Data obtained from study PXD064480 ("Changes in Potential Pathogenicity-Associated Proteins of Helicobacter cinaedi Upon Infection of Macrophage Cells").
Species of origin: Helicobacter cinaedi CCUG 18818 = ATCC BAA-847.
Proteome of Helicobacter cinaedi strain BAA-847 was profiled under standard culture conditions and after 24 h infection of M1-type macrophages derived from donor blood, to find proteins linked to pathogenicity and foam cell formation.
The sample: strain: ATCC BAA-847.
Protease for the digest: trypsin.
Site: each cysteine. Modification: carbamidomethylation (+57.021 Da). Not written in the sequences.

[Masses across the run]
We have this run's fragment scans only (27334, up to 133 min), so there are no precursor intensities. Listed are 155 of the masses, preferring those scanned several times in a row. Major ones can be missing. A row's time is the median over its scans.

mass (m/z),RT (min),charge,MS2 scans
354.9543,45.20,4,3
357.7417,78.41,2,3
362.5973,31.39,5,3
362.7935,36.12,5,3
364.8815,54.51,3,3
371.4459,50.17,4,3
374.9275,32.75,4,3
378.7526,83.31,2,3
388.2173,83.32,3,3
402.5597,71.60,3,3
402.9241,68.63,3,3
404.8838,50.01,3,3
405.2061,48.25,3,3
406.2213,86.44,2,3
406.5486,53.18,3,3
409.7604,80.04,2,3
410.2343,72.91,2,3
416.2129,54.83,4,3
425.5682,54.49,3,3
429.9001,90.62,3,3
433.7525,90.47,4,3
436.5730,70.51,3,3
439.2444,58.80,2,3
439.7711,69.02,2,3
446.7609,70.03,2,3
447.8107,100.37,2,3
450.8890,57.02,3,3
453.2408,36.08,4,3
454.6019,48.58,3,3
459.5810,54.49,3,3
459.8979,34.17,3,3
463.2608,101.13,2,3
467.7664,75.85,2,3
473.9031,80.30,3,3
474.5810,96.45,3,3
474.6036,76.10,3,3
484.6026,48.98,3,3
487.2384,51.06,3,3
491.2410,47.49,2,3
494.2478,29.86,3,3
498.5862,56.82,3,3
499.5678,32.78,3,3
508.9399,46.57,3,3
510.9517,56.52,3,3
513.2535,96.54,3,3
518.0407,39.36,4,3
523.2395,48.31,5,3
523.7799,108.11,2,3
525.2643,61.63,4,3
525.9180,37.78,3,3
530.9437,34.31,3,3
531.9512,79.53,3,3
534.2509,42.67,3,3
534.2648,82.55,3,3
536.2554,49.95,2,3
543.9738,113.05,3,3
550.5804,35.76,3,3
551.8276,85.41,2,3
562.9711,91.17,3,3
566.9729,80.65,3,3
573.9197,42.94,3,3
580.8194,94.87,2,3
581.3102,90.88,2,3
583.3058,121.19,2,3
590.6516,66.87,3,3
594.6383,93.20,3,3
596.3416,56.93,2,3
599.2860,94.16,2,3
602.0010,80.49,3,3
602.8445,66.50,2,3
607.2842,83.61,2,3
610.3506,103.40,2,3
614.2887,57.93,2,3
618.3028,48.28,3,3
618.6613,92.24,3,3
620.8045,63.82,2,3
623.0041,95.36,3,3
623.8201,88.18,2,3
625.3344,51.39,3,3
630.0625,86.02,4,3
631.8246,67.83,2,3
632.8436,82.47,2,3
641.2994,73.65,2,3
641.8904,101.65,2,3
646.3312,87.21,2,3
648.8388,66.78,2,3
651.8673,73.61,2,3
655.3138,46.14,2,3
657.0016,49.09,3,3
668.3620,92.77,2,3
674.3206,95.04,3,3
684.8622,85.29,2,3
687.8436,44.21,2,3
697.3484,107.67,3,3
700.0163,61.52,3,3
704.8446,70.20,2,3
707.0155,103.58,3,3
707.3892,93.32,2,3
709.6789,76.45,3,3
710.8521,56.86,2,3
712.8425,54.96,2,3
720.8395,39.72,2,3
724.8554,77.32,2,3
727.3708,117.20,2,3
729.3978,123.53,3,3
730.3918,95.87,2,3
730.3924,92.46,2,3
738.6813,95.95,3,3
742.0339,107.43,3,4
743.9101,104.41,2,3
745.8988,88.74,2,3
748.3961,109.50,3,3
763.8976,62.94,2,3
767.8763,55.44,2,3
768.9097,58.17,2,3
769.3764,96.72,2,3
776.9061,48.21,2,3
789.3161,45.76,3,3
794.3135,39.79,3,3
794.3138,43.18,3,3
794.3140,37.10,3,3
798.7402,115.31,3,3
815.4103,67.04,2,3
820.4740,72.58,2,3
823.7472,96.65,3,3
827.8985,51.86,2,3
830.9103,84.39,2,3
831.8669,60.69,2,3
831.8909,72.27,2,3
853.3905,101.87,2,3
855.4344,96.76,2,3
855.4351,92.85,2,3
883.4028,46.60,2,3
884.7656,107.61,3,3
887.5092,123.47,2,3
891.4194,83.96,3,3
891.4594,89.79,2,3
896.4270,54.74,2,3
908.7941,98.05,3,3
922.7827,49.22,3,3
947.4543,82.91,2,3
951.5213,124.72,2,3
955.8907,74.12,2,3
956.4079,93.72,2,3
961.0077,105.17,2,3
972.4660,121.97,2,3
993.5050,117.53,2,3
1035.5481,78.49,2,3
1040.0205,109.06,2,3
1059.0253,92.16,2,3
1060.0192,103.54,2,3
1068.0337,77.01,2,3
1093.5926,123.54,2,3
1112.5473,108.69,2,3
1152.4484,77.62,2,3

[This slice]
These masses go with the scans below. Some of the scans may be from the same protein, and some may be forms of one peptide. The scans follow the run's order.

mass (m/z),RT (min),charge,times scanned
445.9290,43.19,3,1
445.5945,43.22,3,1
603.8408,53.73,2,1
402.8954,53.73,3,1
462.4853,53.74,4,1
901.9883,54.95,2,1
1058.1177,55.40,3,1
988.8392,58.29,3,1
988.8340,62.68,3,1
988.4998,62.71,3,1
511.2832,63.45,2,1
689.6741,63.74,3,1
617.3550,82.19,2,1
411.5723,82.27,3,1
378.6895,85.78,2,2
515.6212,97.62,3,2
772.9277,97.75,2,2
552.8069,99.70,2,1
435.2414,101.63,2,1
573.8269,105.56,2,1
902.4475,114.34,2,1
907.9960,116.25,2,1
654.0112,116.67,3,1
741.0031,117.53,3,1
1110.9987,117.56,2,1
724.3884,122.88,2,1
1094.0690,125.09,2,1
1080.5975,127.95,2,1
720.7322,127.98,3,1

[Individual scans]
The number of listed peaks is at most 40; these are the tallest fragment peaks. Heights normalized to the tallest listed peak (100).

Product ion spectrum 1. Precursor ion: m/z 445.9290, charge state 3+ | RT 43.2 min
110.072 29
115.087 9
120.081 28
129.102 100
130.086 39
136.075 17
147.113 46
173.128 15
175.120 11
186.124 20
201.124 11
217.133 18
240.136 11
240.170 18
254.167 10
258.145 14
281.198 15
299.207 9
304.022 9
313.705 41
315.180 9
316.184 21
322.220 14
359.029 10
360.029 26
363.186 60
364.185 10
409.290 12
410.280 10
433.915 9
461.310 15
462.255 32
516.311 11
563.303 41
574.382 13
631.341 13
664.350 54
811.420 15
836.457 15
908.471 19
Fragment assignments: 120.081 [immonium F], 129.102 [y1-18], 130.086 [y1-17], 147.113 [y1], 173.128 [internal-TV-28], 186.124 [b2], 201.124 [internal-TV], 254.167 [b5-17^2+], 258.145 [y2-18], 299.207 [internal-GKL], 363.186 [y3], 409.290 [b4-18], 410.280 [b4-17], 462.255 [y4], 563.303 [y5], 664.350 [y6], 811.420 [y7], 908.471 [y8]
Possible sequences:
* KGKLPFTTVSEK isolated at M+1 [almost certain, 99%]

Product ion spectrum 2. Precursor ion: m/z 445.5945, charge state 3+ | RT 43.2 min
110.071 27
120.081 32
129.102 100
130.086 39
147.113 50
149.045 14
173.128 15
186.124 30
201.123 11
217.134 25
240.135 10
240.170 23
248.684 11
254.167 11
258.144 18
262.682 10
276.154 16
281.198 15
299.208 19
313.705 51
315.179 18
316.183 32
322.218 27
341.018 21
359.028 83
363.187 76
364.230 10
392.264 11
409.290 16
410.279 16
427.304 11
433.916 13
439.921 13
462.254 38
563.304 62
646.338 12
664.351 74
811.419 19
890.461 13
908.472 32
Fragment assignments: 120.081 [immonium F], 129.102 [y1-18], 130.086 [y1-17], 147.113 [y1], 173.128 [internal-TV-28], 186.124 [b2], 201.123 [internal-TV], 254.167 [b5-17^2+], 258.144 [y2-18], 262.682 [b5^2+], 276.154 [y2], 299.208 [internal-GKL], 363.187 [y3], 409.290 [b4-18], 410.279 [b4-17], 427.304 [b4], 439.921 [precursor-17^3+], 462.254 [y4], 563.304 [y5], 646.338 [y6-18], 664.351 [y6], 811.419 [y7], 890.461 [y8-18], 908.472 [y8]
Possible sequences:
* KGKLPFTTVSEK [almost certain, 99%]

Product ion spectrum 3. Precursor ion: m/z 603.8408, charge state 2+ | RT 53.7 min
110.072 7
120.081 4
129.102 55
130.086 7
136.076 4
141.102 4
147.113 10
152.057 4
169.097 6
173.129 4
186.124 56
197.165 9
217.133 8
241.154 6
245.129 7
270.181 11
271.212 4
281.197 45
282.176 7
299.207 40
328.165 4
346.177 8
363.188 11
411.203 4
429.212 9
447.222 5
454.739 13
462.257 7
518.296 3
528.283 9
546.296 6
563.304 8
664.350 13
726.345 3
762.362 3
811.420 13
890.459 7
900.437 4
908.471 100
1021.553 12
Relative to scan 2, this peptide measures about 128.09 Da lighter. The peaks in common include scan 2's y1, y3, y4, y5, y6, y7 and y8. Shifted by that mass: that scan's b4 to 299.207 (b3 here).
Fragment assignments: 120.081 [immonium F], 129.102 [y1-18], 130.086 [y1-17], 147.113 [y1], 169.097 [b2-17], 186.124 [b2], 217.133 [internal-PF-28], 245.129 [internal-PF], 271.212 [a3], 281.197 [b3-18], 299.207 [b3], 328.165 [internal-PFT-18], 346.177 [internal-PFT], 363.188 [y3], 447.222 [internal-PFTT], 454.739 [y8^2+], 462.257 [y4], 546.296 [internal-PFTTV], 563.304 [y5], 664.350 [y6], 811.420 [y7], 890.459 [y8-18], 908.471 [y8], 1021.553 [y9]
Possible sequences:
* GKLPFTTVSEK [almost certain, 99%]

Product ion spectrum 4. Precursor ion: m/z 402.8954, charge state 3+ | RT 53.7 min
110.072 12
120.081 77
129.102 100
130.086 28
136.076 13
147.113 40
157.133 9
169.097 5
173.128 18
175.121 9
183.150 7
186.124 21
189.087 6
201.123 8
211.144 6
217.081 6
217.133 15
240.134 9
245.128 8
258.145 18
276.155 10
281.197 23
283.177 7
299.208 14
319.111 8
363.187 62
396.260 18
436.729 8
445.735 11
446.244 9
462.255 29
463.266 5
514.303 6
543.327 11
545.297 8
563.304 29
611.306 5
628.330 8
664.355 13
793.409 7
Same neutral mass as scan 3, at another charge and at about the same time. Shared peaks include scan 3's b2, b3, y1, y3, y4, y5 and y6.
Fragment assignments: 120.081 [immonium F], 129.102 [y1-18], 130.086 [y1-17], 147.113 [y1], 169.097 [b2-17], 173.128 [internal-TV-28], 183.150 [internal-LP-28], 186.124 [b2], 189.087 [internal-SE-28], 201.123 [internal-TV], 211.144 [internal-LP], 217.081 [internal-SE], 217.133 [internal-PF-28], 245.128 [internal-PF], 258.145 [y2-18], 276.155 [y2], 281.197 [b3-18], 299.208 [b3], 363.187 [y3], 396.260 [b4], 445.735 [y8-18^2+], 462.255 [y4], 543.327 [b5], 545.297 [y5-18], 563.304 [y5], 664.355 [y6], 793.409 [y7-18]
Possible sequences:
* GKLPFTTVSEK [almost certain, 99%]

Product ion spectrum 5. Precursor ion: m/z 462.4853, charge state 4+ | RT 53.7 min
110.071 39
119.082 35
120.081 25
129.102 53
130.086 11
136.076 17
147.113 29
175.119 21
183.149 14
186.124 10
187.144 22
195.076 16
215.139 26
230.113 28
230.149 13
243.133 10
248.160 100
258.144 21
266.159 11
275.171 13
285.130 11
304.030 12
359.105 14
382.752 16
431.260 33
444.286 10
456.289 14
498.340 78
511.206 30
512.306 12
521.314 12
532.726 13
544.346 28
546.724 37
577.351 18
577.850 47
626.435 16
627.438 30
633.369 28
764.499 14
Fragment assignments: no ion series assigned
Possible sequences: unassigned

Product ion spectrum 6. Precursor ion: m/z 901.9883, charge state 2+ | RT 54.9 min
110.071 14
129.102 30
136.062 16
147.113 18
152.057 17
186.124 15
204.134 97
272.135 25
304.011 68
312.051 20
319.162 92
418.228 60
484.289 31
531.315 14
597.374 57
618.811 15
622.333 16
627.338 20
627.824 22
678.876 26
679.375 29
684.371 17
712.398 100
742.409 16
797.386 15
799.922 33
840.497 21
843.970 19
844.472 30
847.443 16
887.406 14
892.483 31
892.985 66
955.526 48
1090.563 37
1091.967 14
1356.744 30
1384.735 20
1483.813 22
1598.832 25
Fragment assignments: no ion series assigned
Possible sequences: no reliable match

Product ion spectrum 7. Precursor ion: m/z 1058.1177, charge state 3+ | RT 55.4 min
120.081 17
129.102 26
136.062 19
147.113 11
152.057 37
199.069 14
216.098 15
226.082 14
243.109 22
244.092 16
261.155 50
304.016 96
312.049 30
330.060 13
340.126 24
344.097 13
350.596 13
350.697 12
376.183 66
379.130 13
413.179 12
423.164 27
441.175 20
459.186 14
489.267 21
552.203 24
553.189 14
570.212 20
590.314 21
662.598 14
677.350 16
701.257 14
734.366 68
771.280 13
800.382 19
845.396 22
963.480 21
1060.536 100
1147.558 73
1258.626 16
Fragment assignments: 120.081 [immonium F], 129.102 [y1-18], 147.113 [y1], 216.098 [a2], 226.082 [b2-18], 243.109 [internal-NQ], 244.092 [b2], 261.155 [y2], 340.126 [b3-18], 376.183 [y3], 441.175 [b4-18], 459.186 [b4], 489.267 [y4], 570.212 [b5-18], 590.314 [y5], 677.350 [y6], 734.366 [y7], 845.396 [y8-17], 963.480 [y9], 1060.536 [y10], 1147.558 [y11]
Possible sequences:
* ENNTESADSNDFNQNDTQSPTQGSTIDNK isolated at M+1 [highly likely, 85%]

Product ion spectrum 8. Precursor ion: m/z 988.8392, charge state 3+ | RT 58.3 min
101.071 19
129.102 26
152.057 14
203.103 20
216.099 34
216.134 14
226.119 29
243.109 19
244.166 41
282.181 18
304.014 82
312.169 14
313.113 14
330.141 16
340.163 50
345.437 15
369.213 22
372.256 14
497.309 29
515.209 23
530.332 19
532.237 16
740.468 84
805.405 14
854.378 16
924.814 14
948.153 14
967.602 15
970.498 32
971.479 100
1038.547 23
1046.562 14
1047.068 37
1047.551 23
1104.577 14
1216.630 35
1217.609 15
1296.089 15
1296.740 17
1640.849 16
Fragment assignments: 101.071 [immonium Q], 129.102 [y1-18], 203.103 [b2], 244.166 [y2], 282.181 [internal-PLA], 330.141 [internal-SQN], 340.163 [internal-QNP], 369.213 [internal-PLAS], 372.256 [y3], 497.309 [internal-PLASK], 515.209 [b5-17], 530.332 [y5], 532.237 [b5], 740.468 [y7], 854.378 [b8-17], 967.602 [y9], 1038.547 [y19-17^2+], 1047.068 [y19^2+], 1216.630 [y22^2+], 1296.740 [y12], 1640.849 [y15]
Possible sequences:
* TTSQNPQNPQNLN(+0.98)TQNSQNLPLASKPK isolated at M+1 [less likely, 30%]
* TTSQNPQNPQNLNTQNSQNLPLASKPK isolated at M+2 [less likely, 30%]
* TTSQNPQNPQNLNTQ(+0.98)NSQNLPLASKPK isolated at M+1 [less likely, 5%]
* TTSQNPQNPQN(+0.98)LNTQNSQNLPLASKPK isolated at M+1 [less likely, 5%]
A deamidated peptide is hard to tell from a heavier isotope of the unmodified one.

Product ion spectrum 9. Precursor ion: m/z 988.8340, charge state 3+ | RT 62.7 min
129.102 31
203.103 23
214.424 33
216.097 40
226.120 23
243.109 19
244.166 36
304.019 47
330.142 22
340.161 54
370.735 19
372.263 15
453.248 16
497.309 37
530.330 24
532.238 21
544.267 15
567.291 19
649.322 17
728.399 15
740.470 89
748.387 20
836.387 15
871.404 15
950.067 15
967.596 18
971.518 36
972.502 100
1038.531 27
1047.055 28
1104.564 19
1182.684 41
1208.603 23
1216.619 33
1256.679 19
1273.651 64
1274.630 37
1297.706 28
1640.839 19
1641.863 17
Fragment assignments: 129.102 [y1-18], 203.103 [b2], 216.097 [internal-SQ], 226.120 [internal-PQ], 243.109 [internal-QN], 244.166 [y2], 330.142 [internal-SQN], 340.161 [internal-QNP], 370.735 [y7^2+], 372.263 [y3], 453.248 [internal-PQNL], 497.309 [internal-PLASK], 530.330 [y5], 532.238 [b5], 567.291 [internal-PQNLN], 740.470 [y7], 871.404 [b8], 967.596 [y9], 1038.531 [y19-17^2+], 1047.055 [y19^2+], 1182.684 [y11], 1216.619 [y22^2+], 1273.651 [y23^2+], 1297.706 [y12], 1640.839 [y15]
Possible sequences:
* TTSQNPQNPQNLNTQN(+0.98)SQNLPLASKPK isolated at M+1 [highly likely, 85%]

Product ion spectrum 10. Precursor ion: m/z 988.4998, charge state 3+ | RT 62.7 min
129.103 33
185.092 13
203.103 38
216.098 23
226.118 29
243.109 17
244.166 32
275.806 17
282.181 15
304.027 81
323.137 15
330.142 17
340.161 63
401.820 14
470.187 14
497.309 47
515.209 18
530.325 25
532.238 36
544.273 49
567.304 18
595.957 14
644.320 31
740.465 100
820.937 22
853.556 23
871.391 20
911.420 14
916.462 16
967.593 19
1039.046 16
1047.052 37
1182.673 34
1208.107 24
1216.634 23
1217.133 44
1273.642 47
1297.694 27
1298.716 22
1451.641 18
Fragment assignments: 129.103 [y1-18], 185.092 [b2-18], 203.103 [b2], 216.098 [internal-SQ], 226.118 [internal-PQ], 243.109 [internal-QN], 244.166 [y2], 282.181 [internal-PLA], 330.142 [internal-SQN], 340.161 [internal-QNP], 497.309 [internal-PLASK], 515.209 [b5-17], 530.325 [y5], 532.238 [b5], 740.465 [y7], 820.937 [y15^2+], 853.556 [y8], 871.391 [b8], 967.593 [y9], 1047.052 [y19^2+], 1182.673 [y11], 1208.107 [y22-17^2+], 1216.634 [y22^2+], 1217.133 [y22^2+ iso1], 1273.642 [y23^2+], 1297.694 [y12]
Possible sequences:
* TTSQNPQNPQNLNTQN(+0.98)SQNLPLASKPK [more likely than not, 75%]
* TTSQNPQNPQNLN(+0.98)TQNSQNLPLASKPK [less likely, 10%]
Positional isomers that this scan does not fully resolve.

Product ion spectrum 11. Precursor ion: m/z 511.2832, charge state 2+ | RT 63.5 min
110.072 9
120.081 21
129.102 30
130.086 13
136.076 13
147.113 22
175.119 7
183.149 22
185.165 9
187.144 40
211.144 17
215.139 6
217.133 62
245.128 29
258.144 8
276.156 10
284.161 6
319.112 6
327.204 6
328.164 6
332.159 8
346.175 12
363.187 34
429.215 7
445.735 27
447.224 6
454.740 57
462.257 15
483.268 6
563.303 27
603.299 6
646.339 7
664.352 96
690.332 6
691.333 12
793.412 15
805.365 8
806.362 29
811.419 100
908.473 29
Against scan 4, the neutral mass is about 185.11 Da lighter. Shared peaks include that scan's y1, y2, y3, y4, y5 and y6. Moved by the same mass: scan 4's b4 to 211.144 (b2 here).
Fragment assignments: 120.081 [immonium F], 129.102 [y1-18], 130.086 [y1-17], 147.113 [y1], 183.149 [a2], 211.144 [b2], 217.133 [internal-PF-28], 245.128 [internal-PF], 258.144 [y2-18], 276.156 [y2], 328.164 [internal-PFT-18], 346.175 [internal-PFT], 363.187 [y3], 445.735 [y8-18^2+], 447.224 [internal-PFTT], 454.740 [y8^2+], 462.257 [y4], 563.303 [y5], 646.339 [y6-18], 664.352 [y6], 793.412 [y7-18], 811.419 [y7], 908.473 [y8]
Possible sequences:
* LPFTTVSEK [almost certain, 99%]

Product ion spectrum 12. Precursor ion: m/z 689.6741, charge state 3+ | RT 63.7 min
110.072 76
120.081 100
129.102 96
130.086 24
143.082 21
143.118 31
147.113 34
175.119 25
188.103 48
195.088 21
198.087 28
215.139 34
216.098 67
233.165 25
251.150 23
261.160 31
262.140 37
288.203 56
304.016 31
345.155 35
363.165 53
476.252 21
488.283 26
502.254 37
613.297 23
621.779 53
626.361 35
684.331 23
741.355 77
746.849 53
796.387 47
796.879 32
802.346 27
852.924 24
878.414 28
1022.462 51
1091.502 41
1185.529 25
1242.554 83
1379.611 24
Fragment assignments: 110.072 [immonium H], 120.081 [immonium F], 175.119 [y1], 188.103 [a2], 195.088 [internal-HG], 198.087 [b2-18], 216.098 [b2], 233.165 [internal-FI-28], 251.150 [internal-IH], 261.160 [internal-FI], 345.155 [b3-18], 363.165 [b3], 476.252 [b4], 613.297 [y5], 621.779 [y12^2+], 684.331 [y6], 741.355 [y7], 746.849 [y14^2+], 796.387 [y15^2+], 878.414 [y8], 1022.462 [y10], 1185.529 [y11], 1242.554 [y12], 1379.611 [y13]
Possible sequences:
* NTFIVIHGYGSHGASYTSR [almost certain, 99%]

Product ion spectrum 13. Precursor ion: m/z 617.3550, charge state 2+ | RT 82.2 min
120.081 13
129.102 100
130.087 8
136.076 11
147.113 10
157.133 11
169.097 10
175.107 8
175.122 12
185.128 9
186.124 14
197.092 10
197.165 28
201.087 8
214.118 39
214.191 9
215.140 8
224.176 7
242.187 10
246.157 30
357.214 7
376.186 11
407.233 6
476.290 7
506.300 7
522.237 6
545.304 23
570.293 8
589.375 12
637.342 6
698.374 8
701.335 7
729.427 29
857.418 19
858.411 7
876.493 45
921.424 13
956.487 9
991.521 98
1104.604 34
Fragment assignments: 120.081 [immonium F], 157.133 [internal-IA-28], 175.122 [y1], 185.128 [internal-IA], 201.087 [internal-EA], 214.191 [a2], 224.176 [b2-18], 242.187 [b2], 246.157 [y2], 357.214 [b3], 376.186 [internal-IDF], 545.304 [y5], 729.427 [y7], 876.493 [y8], 991.521 [y9], 1104.604 [y10]
Possible sequences:
* KIDFIAGIEAR isolated at M+1 [almost certain, 99%]

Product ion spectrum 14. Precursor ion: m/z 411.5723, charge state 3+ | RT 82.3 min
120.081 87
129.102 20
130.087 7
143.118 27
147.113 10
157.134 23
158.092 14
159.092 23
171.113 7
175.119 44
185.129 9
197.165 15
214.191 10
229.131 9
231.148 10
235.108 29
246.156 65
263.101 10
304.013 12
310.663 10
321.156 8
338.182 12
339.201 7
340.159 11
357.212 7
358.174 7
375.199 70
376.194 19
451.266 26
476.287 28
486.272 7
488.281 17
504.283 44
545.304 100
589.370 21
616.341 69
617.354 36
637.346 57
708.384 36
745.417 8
Fragment assignments: 120.081 [immonium F], 143.118 [internal-GI-28], 157.134 [internal-IA-28], 158.092 [y1-17], 171.113 [internal-GI], 175.119 [y1], 185.129 [internal-IA], 214.191 [a2], 229.131 [y2-17], 235.108 [internal-DF-28], 246.156 [y2], 263.101 [internal-DF], 339.201 [b3-18], 357.212 [b3], 358.174 [y3-17], 375.199 [y3], 476.287 [a4], 486.272 [b4-18], 488.281 [y4], 504.283 [b4], 545.304 [y5], 616.341 [y6], 745.417 [b7]
Possible sequences:
* KIDFIAGIEAR [almost certain, 99%]

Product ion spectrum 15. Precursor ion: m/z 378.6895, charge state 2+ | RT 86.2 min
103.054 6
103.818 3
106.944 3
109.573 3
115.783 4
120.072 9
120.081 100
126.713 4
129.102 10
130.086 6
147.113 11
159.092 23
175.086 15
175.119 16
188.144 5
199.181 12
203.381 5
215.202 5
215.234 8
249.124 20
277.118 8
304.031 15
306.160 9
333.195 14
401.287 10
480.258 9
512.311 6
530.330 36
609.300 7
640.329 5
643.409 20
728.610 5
Fragment assignments: no ion series assigned
Possible sequences: no confident match

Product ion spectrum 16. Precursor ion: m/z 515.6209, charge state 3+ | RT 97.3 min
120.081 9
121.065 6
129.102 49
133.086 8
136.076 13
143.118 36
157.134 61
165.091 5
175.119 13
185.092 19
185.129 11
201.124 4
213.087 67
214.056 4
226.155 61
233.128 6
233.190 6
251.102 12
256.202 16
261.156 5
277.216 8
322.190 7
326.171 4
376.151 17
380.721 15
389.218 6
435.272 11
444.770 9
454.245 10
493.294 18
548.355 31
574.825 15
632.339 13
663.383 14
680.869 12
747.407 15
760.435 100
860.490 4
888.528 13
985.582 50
Fragment assignments: 120.081 [immonium F], 136.076 [immonium Y], 157.134 [a2], 175.119 [y1], 185.092 [internal-PD-28], 185.129 [b2], 213.087 [internal-PD], 226.155 [internal-PK], 322.190 [y2], 326.171 [internal-IPD], 376.151 [internal-PDY], 380.721 [y6^2+], 389.218 [internal-YPK], 435.272 [y3], 444.770 [y7^2+], 454.245 [y11^3+], 493.294 [y8^2+], 548.355 [y4], 574.825 [y9^2+], 632.339 [y10^2+], 663.383 [y5], 680.869 [y11^2+], 760.435 [y6], 888.528 [y7], 985.582 [y8]
Possible sequences:
* AIPDYPKPDIIFR [almost certain, 99%]

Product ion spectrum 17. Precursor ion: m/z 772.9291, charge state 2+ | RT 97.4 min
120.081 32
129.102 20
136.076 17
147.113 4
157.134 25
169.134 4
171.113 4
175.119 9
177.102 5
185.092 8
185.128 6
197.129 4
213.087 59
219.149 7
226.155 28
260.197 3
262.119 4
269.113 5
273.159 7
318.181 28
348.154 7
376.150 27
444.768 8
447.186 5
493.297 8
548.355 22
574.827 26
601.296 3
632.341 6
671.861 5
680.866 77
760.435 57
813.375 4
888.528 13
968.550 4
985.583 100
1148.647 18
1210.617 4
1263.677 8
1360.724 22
Same neutral mass as scan 16, in a different charge state and at about the same time. The peaks in common include that scan's y6, y7, y7^2+, y8, y8^2+, y9^2+, y10^2+ and y11^2+.
Fragment assignments: 120.081 [immonium F], 136.076 [immonium Y], 157.134 [a2], 175.119 [y1], 185.092 [internal-PD-28], 185.128 [b2], 213.087 [internal-PD], 226.155 [internal-PK], 376.150 [internal-PDY], 444.768 [y7^2+], 493.297 [y8^2+], 548.355 [y4], 574.827 [y9^2+], 601.296 [internal-PDYPK], 632.341 [y10^2+], 671.861 [y11-18^2+], 680.866 [y11^2+], 760.435 [y6], 888.528 [y7], 968.550 [y8-17], 985.583 [y8], 1148.647 [y9], 1263.677 [y10], 1360.724 [y11]
Possible sequences:
* AIPDYPKPDIIFR [almost certain, 99%]

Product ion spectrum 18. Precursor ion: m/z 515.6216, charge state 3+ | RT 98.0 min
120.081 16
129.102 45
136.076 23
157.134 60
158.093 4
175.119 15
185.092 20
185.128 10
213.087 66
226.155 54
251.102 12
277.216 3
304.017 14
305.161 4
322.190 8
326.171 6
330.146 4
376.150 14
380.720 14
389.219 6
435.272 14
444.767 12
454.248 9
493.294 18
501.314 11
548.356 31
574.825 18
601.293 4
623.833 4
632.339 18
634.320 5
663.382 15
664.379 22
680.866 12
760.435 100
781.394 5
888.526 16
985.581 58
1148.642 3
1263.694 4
Same neutral mass as scan 17, at another charge. The peaks in common include scan 17's y7, y7^2+, y8, y8^2+, y9, y9^2+, y10^2+ and y11^2+.
Fragment assignments: 120.081 [immonium F], 136.076 [immonium Y], 157.134 [a2], 158.093 [y1-17], 175.119 [y1], 185.092 [internal-PD-28], 185.128 [b2], 213.087 [internal-PD], 226.155 [internal-PK], 305.161 [y2-17], 322.190 [y2], 326.171 [internal-IPD], 376.150 [internal-PDY], 380.720 [y6^2+], 389.219 [internal-YPK], 435.272 [y3], 444.767 [y7^2+], 454.248 [y11^3+], 493.294 [y8^2+], 548.356 [y4], 574.825 [y9^2+], 623.833 [y10-17^2+], 632.339 [y10^2+], 663.382 [y5], 680.866 [y11^2+], 760.435 [y6], 888.526 [y7], 985.581 [y8], 1148.642 [y9]
Possible sequences:
* AIPDYPKPDIIFR [almost certain, 99%]

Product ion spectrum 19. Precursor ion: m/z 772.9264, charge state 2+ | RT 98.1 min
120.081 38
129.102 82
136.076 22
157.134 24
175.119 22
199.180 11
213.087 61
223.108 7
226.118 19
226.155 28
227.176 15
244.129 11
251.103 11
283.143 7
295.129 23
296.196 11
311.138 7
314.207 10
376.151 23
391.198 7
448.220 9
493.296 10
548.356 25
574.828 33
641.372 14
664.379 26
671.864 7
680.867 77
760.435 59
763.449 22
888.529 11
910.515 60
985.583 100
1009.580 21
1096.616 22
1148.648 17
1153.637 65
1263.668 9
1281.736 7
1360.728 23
Same neutral mass as scan 16, in a different charge state. Recurring here: scan 16's y1, y4, y6, y7, y8, y8^2+, y9^2+ and y11^2+.
Fragment assignments: 120.081 [immonium F], 136.076 [immonium Y], 157.134 [a2], 175.119 [y1], 199.180 [internal-II-28], 213.087 [internal-PD], 226.155 [internal-PK], 227.176 [internal-II], 376.151 [internal-PDY], 493.296 [y8^2+], 548.356 [y4], 574.828 [y9^2+], 671.864 [y11-18^2+], 680.867 [y11^2+], 760.435 [y6], 888.529 [y7], 985.583 [y8], 1148.648 [y9], 1263.668 [y10], 1360.728 [y11]
Possible sequences:
* AIPDYPKPDIIFR [almost certain, 99%]

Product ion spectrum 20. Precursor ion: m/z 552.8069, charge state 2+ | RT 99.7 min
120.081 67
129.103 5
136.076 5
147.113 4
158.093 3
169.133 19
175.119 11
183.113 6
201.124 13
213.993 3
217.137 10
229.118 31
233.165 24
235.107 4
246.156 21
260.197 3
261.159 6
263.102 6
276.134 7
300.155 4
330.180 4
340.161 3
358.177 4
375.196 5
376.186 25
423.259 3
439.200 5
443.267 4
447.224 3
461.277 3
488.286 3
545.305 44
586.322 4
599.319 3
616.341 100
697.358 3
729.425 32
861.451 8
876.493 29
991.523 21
Relative to scan 14, this peptide measures about 128.10 Da lighter. The peaks in common include scan 14's y1, y2, y3, y4, y5 and y6. Moved by the same mass: scan 14's b3 to 229.118 (b2 here), b4 to 376.186 (b3 here).
Fragment assignments: 120.081 [immonium F], 158.093 [y1-17], 175.119 [y1], 201.124 [a2], 229.118 [b2], 233.165 [internal-FI-28], 235.107 [internal-DF-28], 246.156 [y2], 261.159 [internal-FI], 263.102 [internal-DF], 300.155 [internal-GIE], 358.177 [b3-18], 375.196 [y3], 376.186 [b3], 447.224 [internal-DFIA], 488.286 [y4], 545.305 [y5], 599.319 [b6-18], 616.341 [y6], 729.425 [y7], 876.493 [y8], 991.523 [y9]
Possible sequences:
* IDFIAGIEAR [almost certain, 99%]

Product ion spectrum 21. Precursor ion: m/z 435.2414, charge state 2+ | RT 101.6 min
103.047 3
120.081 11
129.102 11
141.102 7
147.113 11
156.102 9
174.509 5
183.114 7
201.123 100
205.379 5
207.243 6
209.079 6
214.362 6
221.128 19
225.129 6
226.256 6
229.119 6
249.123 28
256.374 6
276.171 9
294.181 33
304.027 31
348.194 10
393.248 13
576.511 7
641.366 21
Fragment assignments: 120.081 [immonium F], 129.102 [y1-18], 147.113 [y1], 201.123 [a2], 221.128 [internal-TF-28], 229.119 [b2], 249.123 [internal-TF], 276.171 [y2-18], 294.181 [y2], 348.194 [internal-TFV], 393.248 [y3], 641.366 [y5]
Possible sequences:
* DITFVFK [almost certain, 98%]

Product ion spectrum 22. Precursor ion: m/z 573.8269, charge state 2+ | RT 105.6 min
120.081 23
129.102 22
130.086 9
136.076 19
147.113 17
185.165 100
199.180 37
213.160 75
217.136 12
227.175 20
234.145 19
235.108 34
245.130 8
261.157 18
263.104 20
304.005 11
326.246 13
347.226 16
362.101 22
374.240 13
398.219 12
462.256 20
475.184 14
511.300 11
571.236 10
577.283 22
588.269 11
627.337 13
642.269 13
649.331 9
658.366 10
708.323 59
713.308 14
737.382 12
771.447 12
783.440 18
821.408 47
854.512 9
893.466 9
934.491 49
Fragment assignments: 129.102 [y1-18], 130.086 [y1-17], 147.113 [y1], 185.165 [a2], 199.180 [internal-LL-28], 213.160 [b2], 217.136 [internal-IM-28], 227.175 [internal-LL], 234.145 [y2], 245.130 [internal-IM], 326.246 [b3], 347.226 [y3], 362.101 [internal-MDD], 462.256 [y4], 475.184 [internal-IMDD], 577.283 [y5], 708.323 [y6], 821.408 [y7], 934.491 [y8]
Possible sequences:
* VLLIMDDLSK [almost certain, 99%]

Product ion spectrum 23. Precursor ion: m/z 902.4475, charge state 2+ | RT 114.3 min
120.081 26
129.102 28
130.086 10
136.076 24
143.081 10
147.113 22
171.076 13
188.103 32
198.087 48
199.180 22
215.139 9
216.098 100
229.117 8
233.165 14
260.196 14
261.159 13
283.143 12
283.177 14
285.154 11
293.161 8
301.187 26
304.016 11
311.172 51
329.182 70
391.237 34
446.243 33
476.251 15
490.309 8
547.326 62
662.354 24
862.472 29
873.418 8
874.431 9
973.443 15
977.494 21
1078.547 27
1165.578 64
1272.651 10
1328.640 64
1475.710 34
Fragment assignments: 120.081 [immonium F], 129.102 [y1-18], 130.086 [y1-17], 136.076 [immonium Y], 147.113 [y1], 188.103 [a2], 198.087 [b2-18], 215.139 [internal-TL], 216.098 [b2], 229.117 [internal-LD], 233.165 [internal-LF-28], 260.196 [y2], 261.159 [internal-LF], 301.187 [a3], 311.172 [b3-18], 329.182 [b3], 391.237 [y3], 476.251 [b4], 490.309 [y4], 547.326 [y5], 662.354 [y6], 862.472 [y8], 977.494 [y9], 1078.547 [y10], 1165.578 [y11], 1328.640 [y12], 1475.710 [y13]
Possible sequences:
* NTLFYSTDSLDGVMLK [almost certain, 99%]

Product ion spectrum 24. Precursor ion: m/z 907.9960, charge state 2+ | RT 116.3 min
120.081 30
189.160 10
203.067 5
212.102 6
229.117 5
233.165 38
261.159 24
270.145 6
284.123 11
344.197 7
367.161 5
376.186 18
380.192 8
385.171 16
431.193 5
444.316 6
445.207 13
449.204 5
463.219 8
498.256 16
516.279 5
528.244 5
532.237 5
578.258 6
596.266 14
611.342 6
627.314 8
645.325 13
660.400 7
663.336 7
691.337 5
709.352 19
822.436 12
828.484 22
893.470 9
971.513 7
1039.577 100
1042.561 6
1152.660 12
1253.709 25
Fragment assignments: 120.081 [immonium F], 203.067 [internal-DS], 212.102 [internal-PN], 229.117 [internal-ID], 233.165 [a2], 261.159 [b2], 376.186 [b3], 380.192 [internal-PNPA], 385.171 [internal-PASE], 444.316 [y4], 445.207 [b4-18], 463.219 [b4], 498.256 [internal-PASEI], 596.266 [internal-PNPASE], 611.342 [internal-PASEIL], 645.325 [b6-18], 663.336 [b6], 828.484 [y8], 1039.577 [y10], 1152.660 [y11], 1253.709 [y12]
Possible sequences:
* FIDSVTIPNPASEILAK [almost certain, 99%]

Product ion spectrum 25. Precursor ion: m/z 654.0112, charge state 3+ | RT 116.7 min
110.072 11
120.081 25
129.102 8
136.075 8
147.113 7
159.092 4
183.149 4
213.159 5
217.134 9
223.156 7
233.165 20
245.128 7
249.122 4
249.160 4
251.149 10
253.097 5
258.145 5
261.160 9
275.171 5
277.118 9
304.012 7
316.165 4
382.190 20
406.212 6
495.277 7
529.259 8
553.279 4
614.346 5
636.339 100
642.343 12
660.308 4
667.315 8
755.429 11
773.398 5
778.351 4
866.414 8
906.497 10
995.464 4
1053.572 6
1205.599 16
Fragment assignments: 110.072 [immonium H], 120.081 [immonium F], 129.102 [y1-18], 147.113 [y1], 233.165 [a2], 258.145 [y2-17], 261.160 [b2], 275.171 [y2], 382.190 [internal-MIH], 406.212 [y3], 495.277 [internal-MIHL], 529.259 [internal-FMIH], 553.279 [y4], 614.346 [a5], 642.343 [b5], 667.315 [y5], 755.429 [b6], 778.351 [y6-17], 866.414 [y7], 995.464 [y8], 1205.599 [y10]
Possible sequences:
* IFMIHLPLEAQNFMQK [almost certain, 99%]

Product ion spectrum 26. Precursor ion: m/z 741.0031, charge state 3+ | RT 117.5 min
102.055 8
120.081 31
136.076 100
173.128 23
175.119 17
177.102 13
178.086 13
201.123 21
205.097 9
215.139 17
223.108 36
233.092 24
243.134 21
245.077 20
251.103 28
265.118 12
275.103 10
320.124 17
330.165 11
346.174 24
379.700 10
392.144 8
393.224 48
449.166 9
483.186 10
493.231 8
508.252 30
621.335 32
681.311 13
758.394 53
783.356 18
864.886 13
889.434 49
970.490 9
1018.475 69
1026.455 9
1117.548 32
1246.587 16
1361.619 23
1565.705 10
Fragment assignments: 102.055 [immonium E], 120.081 [immonium F], 136.076 [immonium Y], 173.128 [internal-SL-28], 175.119 [y1], 177.102 [internal-GF-28], 201.123 [internal-SL], 205.097 [internal-GF], 215.139 [internal-LE-28], 223.108 [a2], 233.092 [b2-18], 243.134 [internal-LE], 245.077 [internal-DE], 251.103 [b2], 320.124 [internal-GFD], 330.165 [internal-SLE], 346.174 [b3-18], 379.700 [y6^2+], 392.144 [internal-FDE], 393.224 [y3], 449.166 [internal-GFDE], 483.186 [internal-YGFD], 493.231 [b4], 508.252 [y4], 621.335 [y5], 681.311 [y11^2+], 758.394 [y6], 783.356 [y13^2+], 864.886 [y14^2+], 889.434 [y7], 1018.475 [y8], 1117.548 [y9], 1246.587 [y10], 1361.619 [y11], 1565.705 [y13]
Possible sequences:
* YSLEYGFDEVEMHIDAFR [almost certain, 99%]

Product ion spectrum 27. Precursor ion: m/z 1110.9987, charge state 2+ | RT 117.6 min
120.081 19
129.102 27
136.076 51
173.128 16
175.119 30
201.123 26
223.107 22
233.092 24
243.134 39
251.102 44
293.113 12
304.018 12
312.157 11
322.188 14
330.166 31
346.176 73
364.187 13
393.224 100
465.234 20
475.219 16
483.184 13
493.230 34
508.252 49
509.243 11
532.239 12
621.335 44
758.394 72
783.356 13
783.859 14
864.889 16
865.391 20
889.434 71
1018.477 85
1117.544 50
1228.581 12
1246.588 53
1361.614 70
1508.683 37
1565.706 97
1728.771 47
Same neutral mass as scan 26, in a different charge state and at about the same time. Shared peaks include scan 26's y7, y8, y9, y10, y11, y13, y13^2+ and y14^2+.
Fragment assignments: 120.081 [immonium F], 136.076 [immonium Y], 173.128 [internal-SL-28], 175.119 [y1], 201.123 [internal-SL], 223.107 [a2], 233.092 [b2-18], 243.134 [internal-LE], 251.102 [b2], 293.113 [internal-EY], 312.157 [internal-SLE-18], 322.188 [y2], 330.166 [internal-SLE], 346.176 [b3-18], 364.187 [b3], 393.224 [y3], 465.234 [a4], 475.219 [b4-18], 483.184 [internal-YGFD], 493.230 [b4], 508.252 [y4], 621.335 [y5], 758.394 [y6], 783.356 [y13^2+], 783.859 [y13^2+ iso1], 864.889 [y14^2+], 865.391 [y14^2+ iso1], 889.434 [y7], 1018.477 [y8], 1117.544 [y9], 1228.581 [y10-18], 1246.588 [y10], 1361.614 [y11], 1508.683 [y12], 1565.706 [y13], 1728.771 [y14]
Possible sequences:
* YSLEYGFDEVEMHIDAFR [almost certain, 99%]

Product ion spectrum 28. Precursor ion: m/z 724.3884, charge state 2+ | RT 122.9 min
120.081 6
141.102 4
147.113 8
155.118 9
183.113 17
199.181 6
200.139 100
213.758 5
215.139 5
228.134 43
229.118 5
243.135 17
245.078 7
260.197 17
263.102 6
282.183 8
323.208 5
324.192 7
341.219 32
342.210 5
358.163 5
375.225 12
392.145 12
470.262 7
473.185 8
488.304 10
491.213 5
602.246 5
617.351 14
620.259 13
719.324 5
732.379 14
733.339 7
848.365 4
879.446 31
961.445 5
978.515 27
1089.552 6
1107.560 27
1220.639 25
Fragment assignments: 120.081 [immonium F], 147.113 [y1], 200.139 [a2], 215.139 [internal-LE-28], 228.134 [b2], 229.118 [internal-EV], 243.135 [internal-LE], 245.078 [internal-DE], 260.197 [y2], 263.102 [internal-FD], 323.208 [b3-18], 324.192 [b3-17], 341.219 [b3], 358.163 [internal-DEL], 375.225 [y3], 392.145 [internal-FDE], 470.262 [b4], 473.185 [internal-DELD], 488.304 [y4], 491.213 [internal-EVFD], 617.351 [y5], 732.379 [y6], 879.446 [y7], 978.515 [y8], 1089.552 [y9-18], 1107.560 [y9], 1220.639 [y10]
Possible sequences:
* NLLEVFDELDLK [almost certain, 99%]

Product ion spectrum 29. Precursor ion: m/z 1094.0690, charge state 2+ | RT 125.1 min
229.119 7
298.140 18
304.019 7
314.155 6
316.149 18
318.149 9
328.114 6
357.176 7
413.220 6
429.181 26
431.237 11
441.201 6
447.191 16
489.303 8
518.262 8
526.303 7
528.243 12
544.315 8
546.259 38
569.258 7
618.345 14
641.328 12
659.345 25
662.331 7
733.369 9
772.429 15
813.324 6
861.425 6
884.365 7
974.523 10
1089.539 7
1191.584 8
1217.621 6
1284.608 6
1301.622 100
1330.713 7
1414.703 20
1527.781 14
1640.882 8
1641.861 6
Fragment assignments: 357.176 [b3], 1191.584 [y10]
Possible sequences:
* ELNANLELVSPSELENFLR [about even, 60%]

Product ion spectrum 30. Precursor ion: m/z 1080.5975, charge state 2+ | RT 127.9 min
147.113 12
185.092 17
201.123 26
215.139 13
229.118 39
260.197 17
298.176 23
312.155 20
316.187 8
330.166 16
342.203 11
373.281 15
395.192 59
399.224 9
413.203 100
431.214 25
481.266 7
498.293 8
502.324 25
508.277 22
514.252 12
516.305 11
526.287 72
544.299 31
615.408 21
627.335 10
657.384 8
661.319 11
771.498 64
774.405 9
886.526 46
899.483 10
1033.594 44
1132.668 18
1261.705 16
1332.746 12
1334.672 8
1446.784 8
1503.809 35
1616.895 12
Fragment assignments: 147.113 [y1], 201.123 [a2], 215.139 [internal-IT], 229.118 [b2], 260.197 [y2], 298.176 [internal-ITT-18], 312.155 [b3-18], 316.187 [internal-ITT], 330.166 [b3], 342.203 [internal-VIE], 373.281 [y3], 399.224 [internal-GVIE], 413.203 [b4-18], 431.214 [b4], 502.324 [y4], 516.305 [a5], 526.287 [b5-18], 544.299 [b5], 615.408 [y5], 657.384 [b6], 771.498 [y7], 886.526 [y8], 899.483 [b9], 1033.594 [y9], 1132.668 [y10], 1261.705 [y11], 1332.746 [y12], 1446.784 [y13], 1503.809 [y14], 1616.895 [y15]
Possible sequences:
* DITTLIGNAEVFN(+0.98)GVIEILK [almost certain, 99%]

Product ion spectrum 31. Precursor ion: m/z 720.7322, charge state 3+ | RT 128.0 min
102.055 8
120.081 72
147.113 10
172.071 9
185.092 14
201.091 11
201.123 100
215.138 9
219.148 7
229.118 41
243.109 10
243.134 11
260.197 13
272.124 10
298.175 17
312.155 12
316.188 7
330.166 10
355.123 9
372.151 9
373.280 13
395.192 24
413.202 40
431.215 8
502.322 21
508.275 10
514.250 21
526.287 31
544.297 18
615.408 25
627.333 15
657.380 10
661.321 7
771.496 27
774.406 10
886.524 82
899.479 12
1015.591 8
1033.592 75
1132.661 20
The same neutral mass as scan 30, in a different charge state and at about the same time. Shared peaks include that scan's y2, y3, y4, y5, y7, y8, y9 and y10.
Fragment assignments: 102.055 [immonium E], 120.081 [immonium F], 147.113 [y1], 172.071 [internal-GN], 201.123 [a2], 215.138 [internal-IT], 229.118 [b2], 243.109 [internal-GNA], 243.134 [internal-IE], 260.197 [y2], 272.124 [internal-N(+0.98)GV], 298.175 [internal-ITT-18], 312.155 [b3-18], 316.188 [internal-ITT], 330.166 [b3], 372.151 [internal-GNAE], 373.280 [y3], 413.202 [b4-18], 431.215 [b4], 502.322 [y4], 526.287 [b5-18], 544.297 [b5], 615.408 [y5], 657.380 [b6], 771.496 [y7], 886.524 [y8], 899.479 [b9], 1015.591 [y9-18], 1033.592 [y9], 1132.661 [y10]
Possible sequences:
* DITTLIGNAEVFN(+0.98)GVIEILK [almost certain, 99%]

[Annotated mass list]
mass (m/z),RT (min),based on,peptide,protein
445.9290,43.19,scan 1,KGKLPFTTVSEK isolated at M+1,apt
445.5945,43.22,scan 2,KGKLPFTTVSEK,apt
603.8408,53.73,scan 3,GKLPFTTVSEK,apt
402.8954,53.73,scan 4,GKLPFTTVSEK,apt
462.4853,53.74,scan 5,unknown,-
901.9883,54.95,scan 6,unknown,-
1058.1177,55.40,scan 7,ENNTESADSNDFNQNDTQSPTQGSTIDNK isolated at M+1,Divergent polysaccharide deacetylase family protein (A0AAI8MQA6)
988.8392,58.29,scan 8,TTSQNPQNPQNLN(+0.98)TQNSQNLPLASKPK isolated at M+1 (only a guess),"Divergent polysaccharide deacetylase family protein (A0AAI8MQA6), if the peptide is right"
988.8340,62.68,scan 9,TTSQNPQNPQNLNTQN(+0.98)SQNLPLASKPK isolated at M+1,Divergent polysaccharide deacetylase family protein (A0AAI8MQA6)
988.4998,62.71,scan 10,TTSQNPQNPQNLNTQN(+0.98)SQNLPLASKPK (site uncertain),Divergent polysaccharide deacetylase family protein (A0AAI8MQA6)
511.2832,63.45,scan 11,LPFTTVSEK,apt
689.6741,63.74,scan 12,NTFIVIHGYGSHGASYTSR,hopA
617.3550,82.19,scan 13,KIDFIAGIEAR isolated at M+1,apt
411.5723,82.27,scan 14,KIDFIAGIEAR,apt
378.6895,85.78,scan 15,unknown,-
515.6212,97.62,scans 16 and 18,AIPDYPKPDIIFR,apt
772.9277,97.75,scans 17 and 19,AIPDYPKPDIIFR,apt
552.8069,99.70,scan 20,IDFIAGIEAR,apt
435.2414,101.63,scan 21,DITFVFK,hopA
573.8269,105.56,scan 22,VLLIMDDLSK,Divergent polysaccharide deacetylase family protein (A0AAI8MQA6)
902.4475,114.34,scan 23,NTLFYSTDSLDGVMLK,hopA
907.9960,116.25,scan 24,FIDSVTIPNPASEILAK,Divergent polysaccharide deacetylase family protein (A0AAI8MQA6)
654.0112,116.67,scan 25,IFMIHLPLEAQNFMQK,Divergent polysaccharide deacetylase family protein (A0AAI8MQA6)
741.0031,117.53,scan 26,YSLEYGFDEVEMHIDAFR,apt
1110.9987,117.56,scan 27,YSLEYGFDEVEMHIDAFR,apt
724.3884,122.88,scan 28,NLLEVFDELDLK,Divergent polysaccharide deacetylase family protein (A0AAI8MQA6)
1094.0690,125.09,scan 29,ELNANLELVSPSELENFLR (uncertain),"Divergent polysaccharide deacetylase family protein (A0AAI8MQA6), if the peptide is right"
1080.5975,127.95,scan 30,DITTLIGNAEVFN(+0.98)GVIEILK,apt
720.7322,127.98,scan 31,DITTLIGNAEVFN(+0.98)GVIEILK,apt

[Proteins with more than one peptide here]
- Scans 1, 2, 3, 4, 11, 13, 14, 16, 17, 18, 19, 20, 26, 27, 30 and 31: 8 peptides of Adenine phosphoribosyltransferase (apt, A0AAI8QFU2). These scans cover residues 15-47, 54-64 and 86-115 of its 182 residues.
- Scans 7, 9, 10, 22, 24, 25 and 28: 6 peptides of Divergent polysaccharide deacetylase family protein (HCBAA847_2269, A0AAI8MQA6). These scans cover residues 73-138, 179-194 and 242-270 of its 360 residues. Scans 8 and 29 may belong here too.
- Scans 12, 21 and 23: 3 peptides of Type III effector (hopA, A0AAI8MMM5). These scans cover residues 177-183, 336-351 and 366-384 of its 534 residues.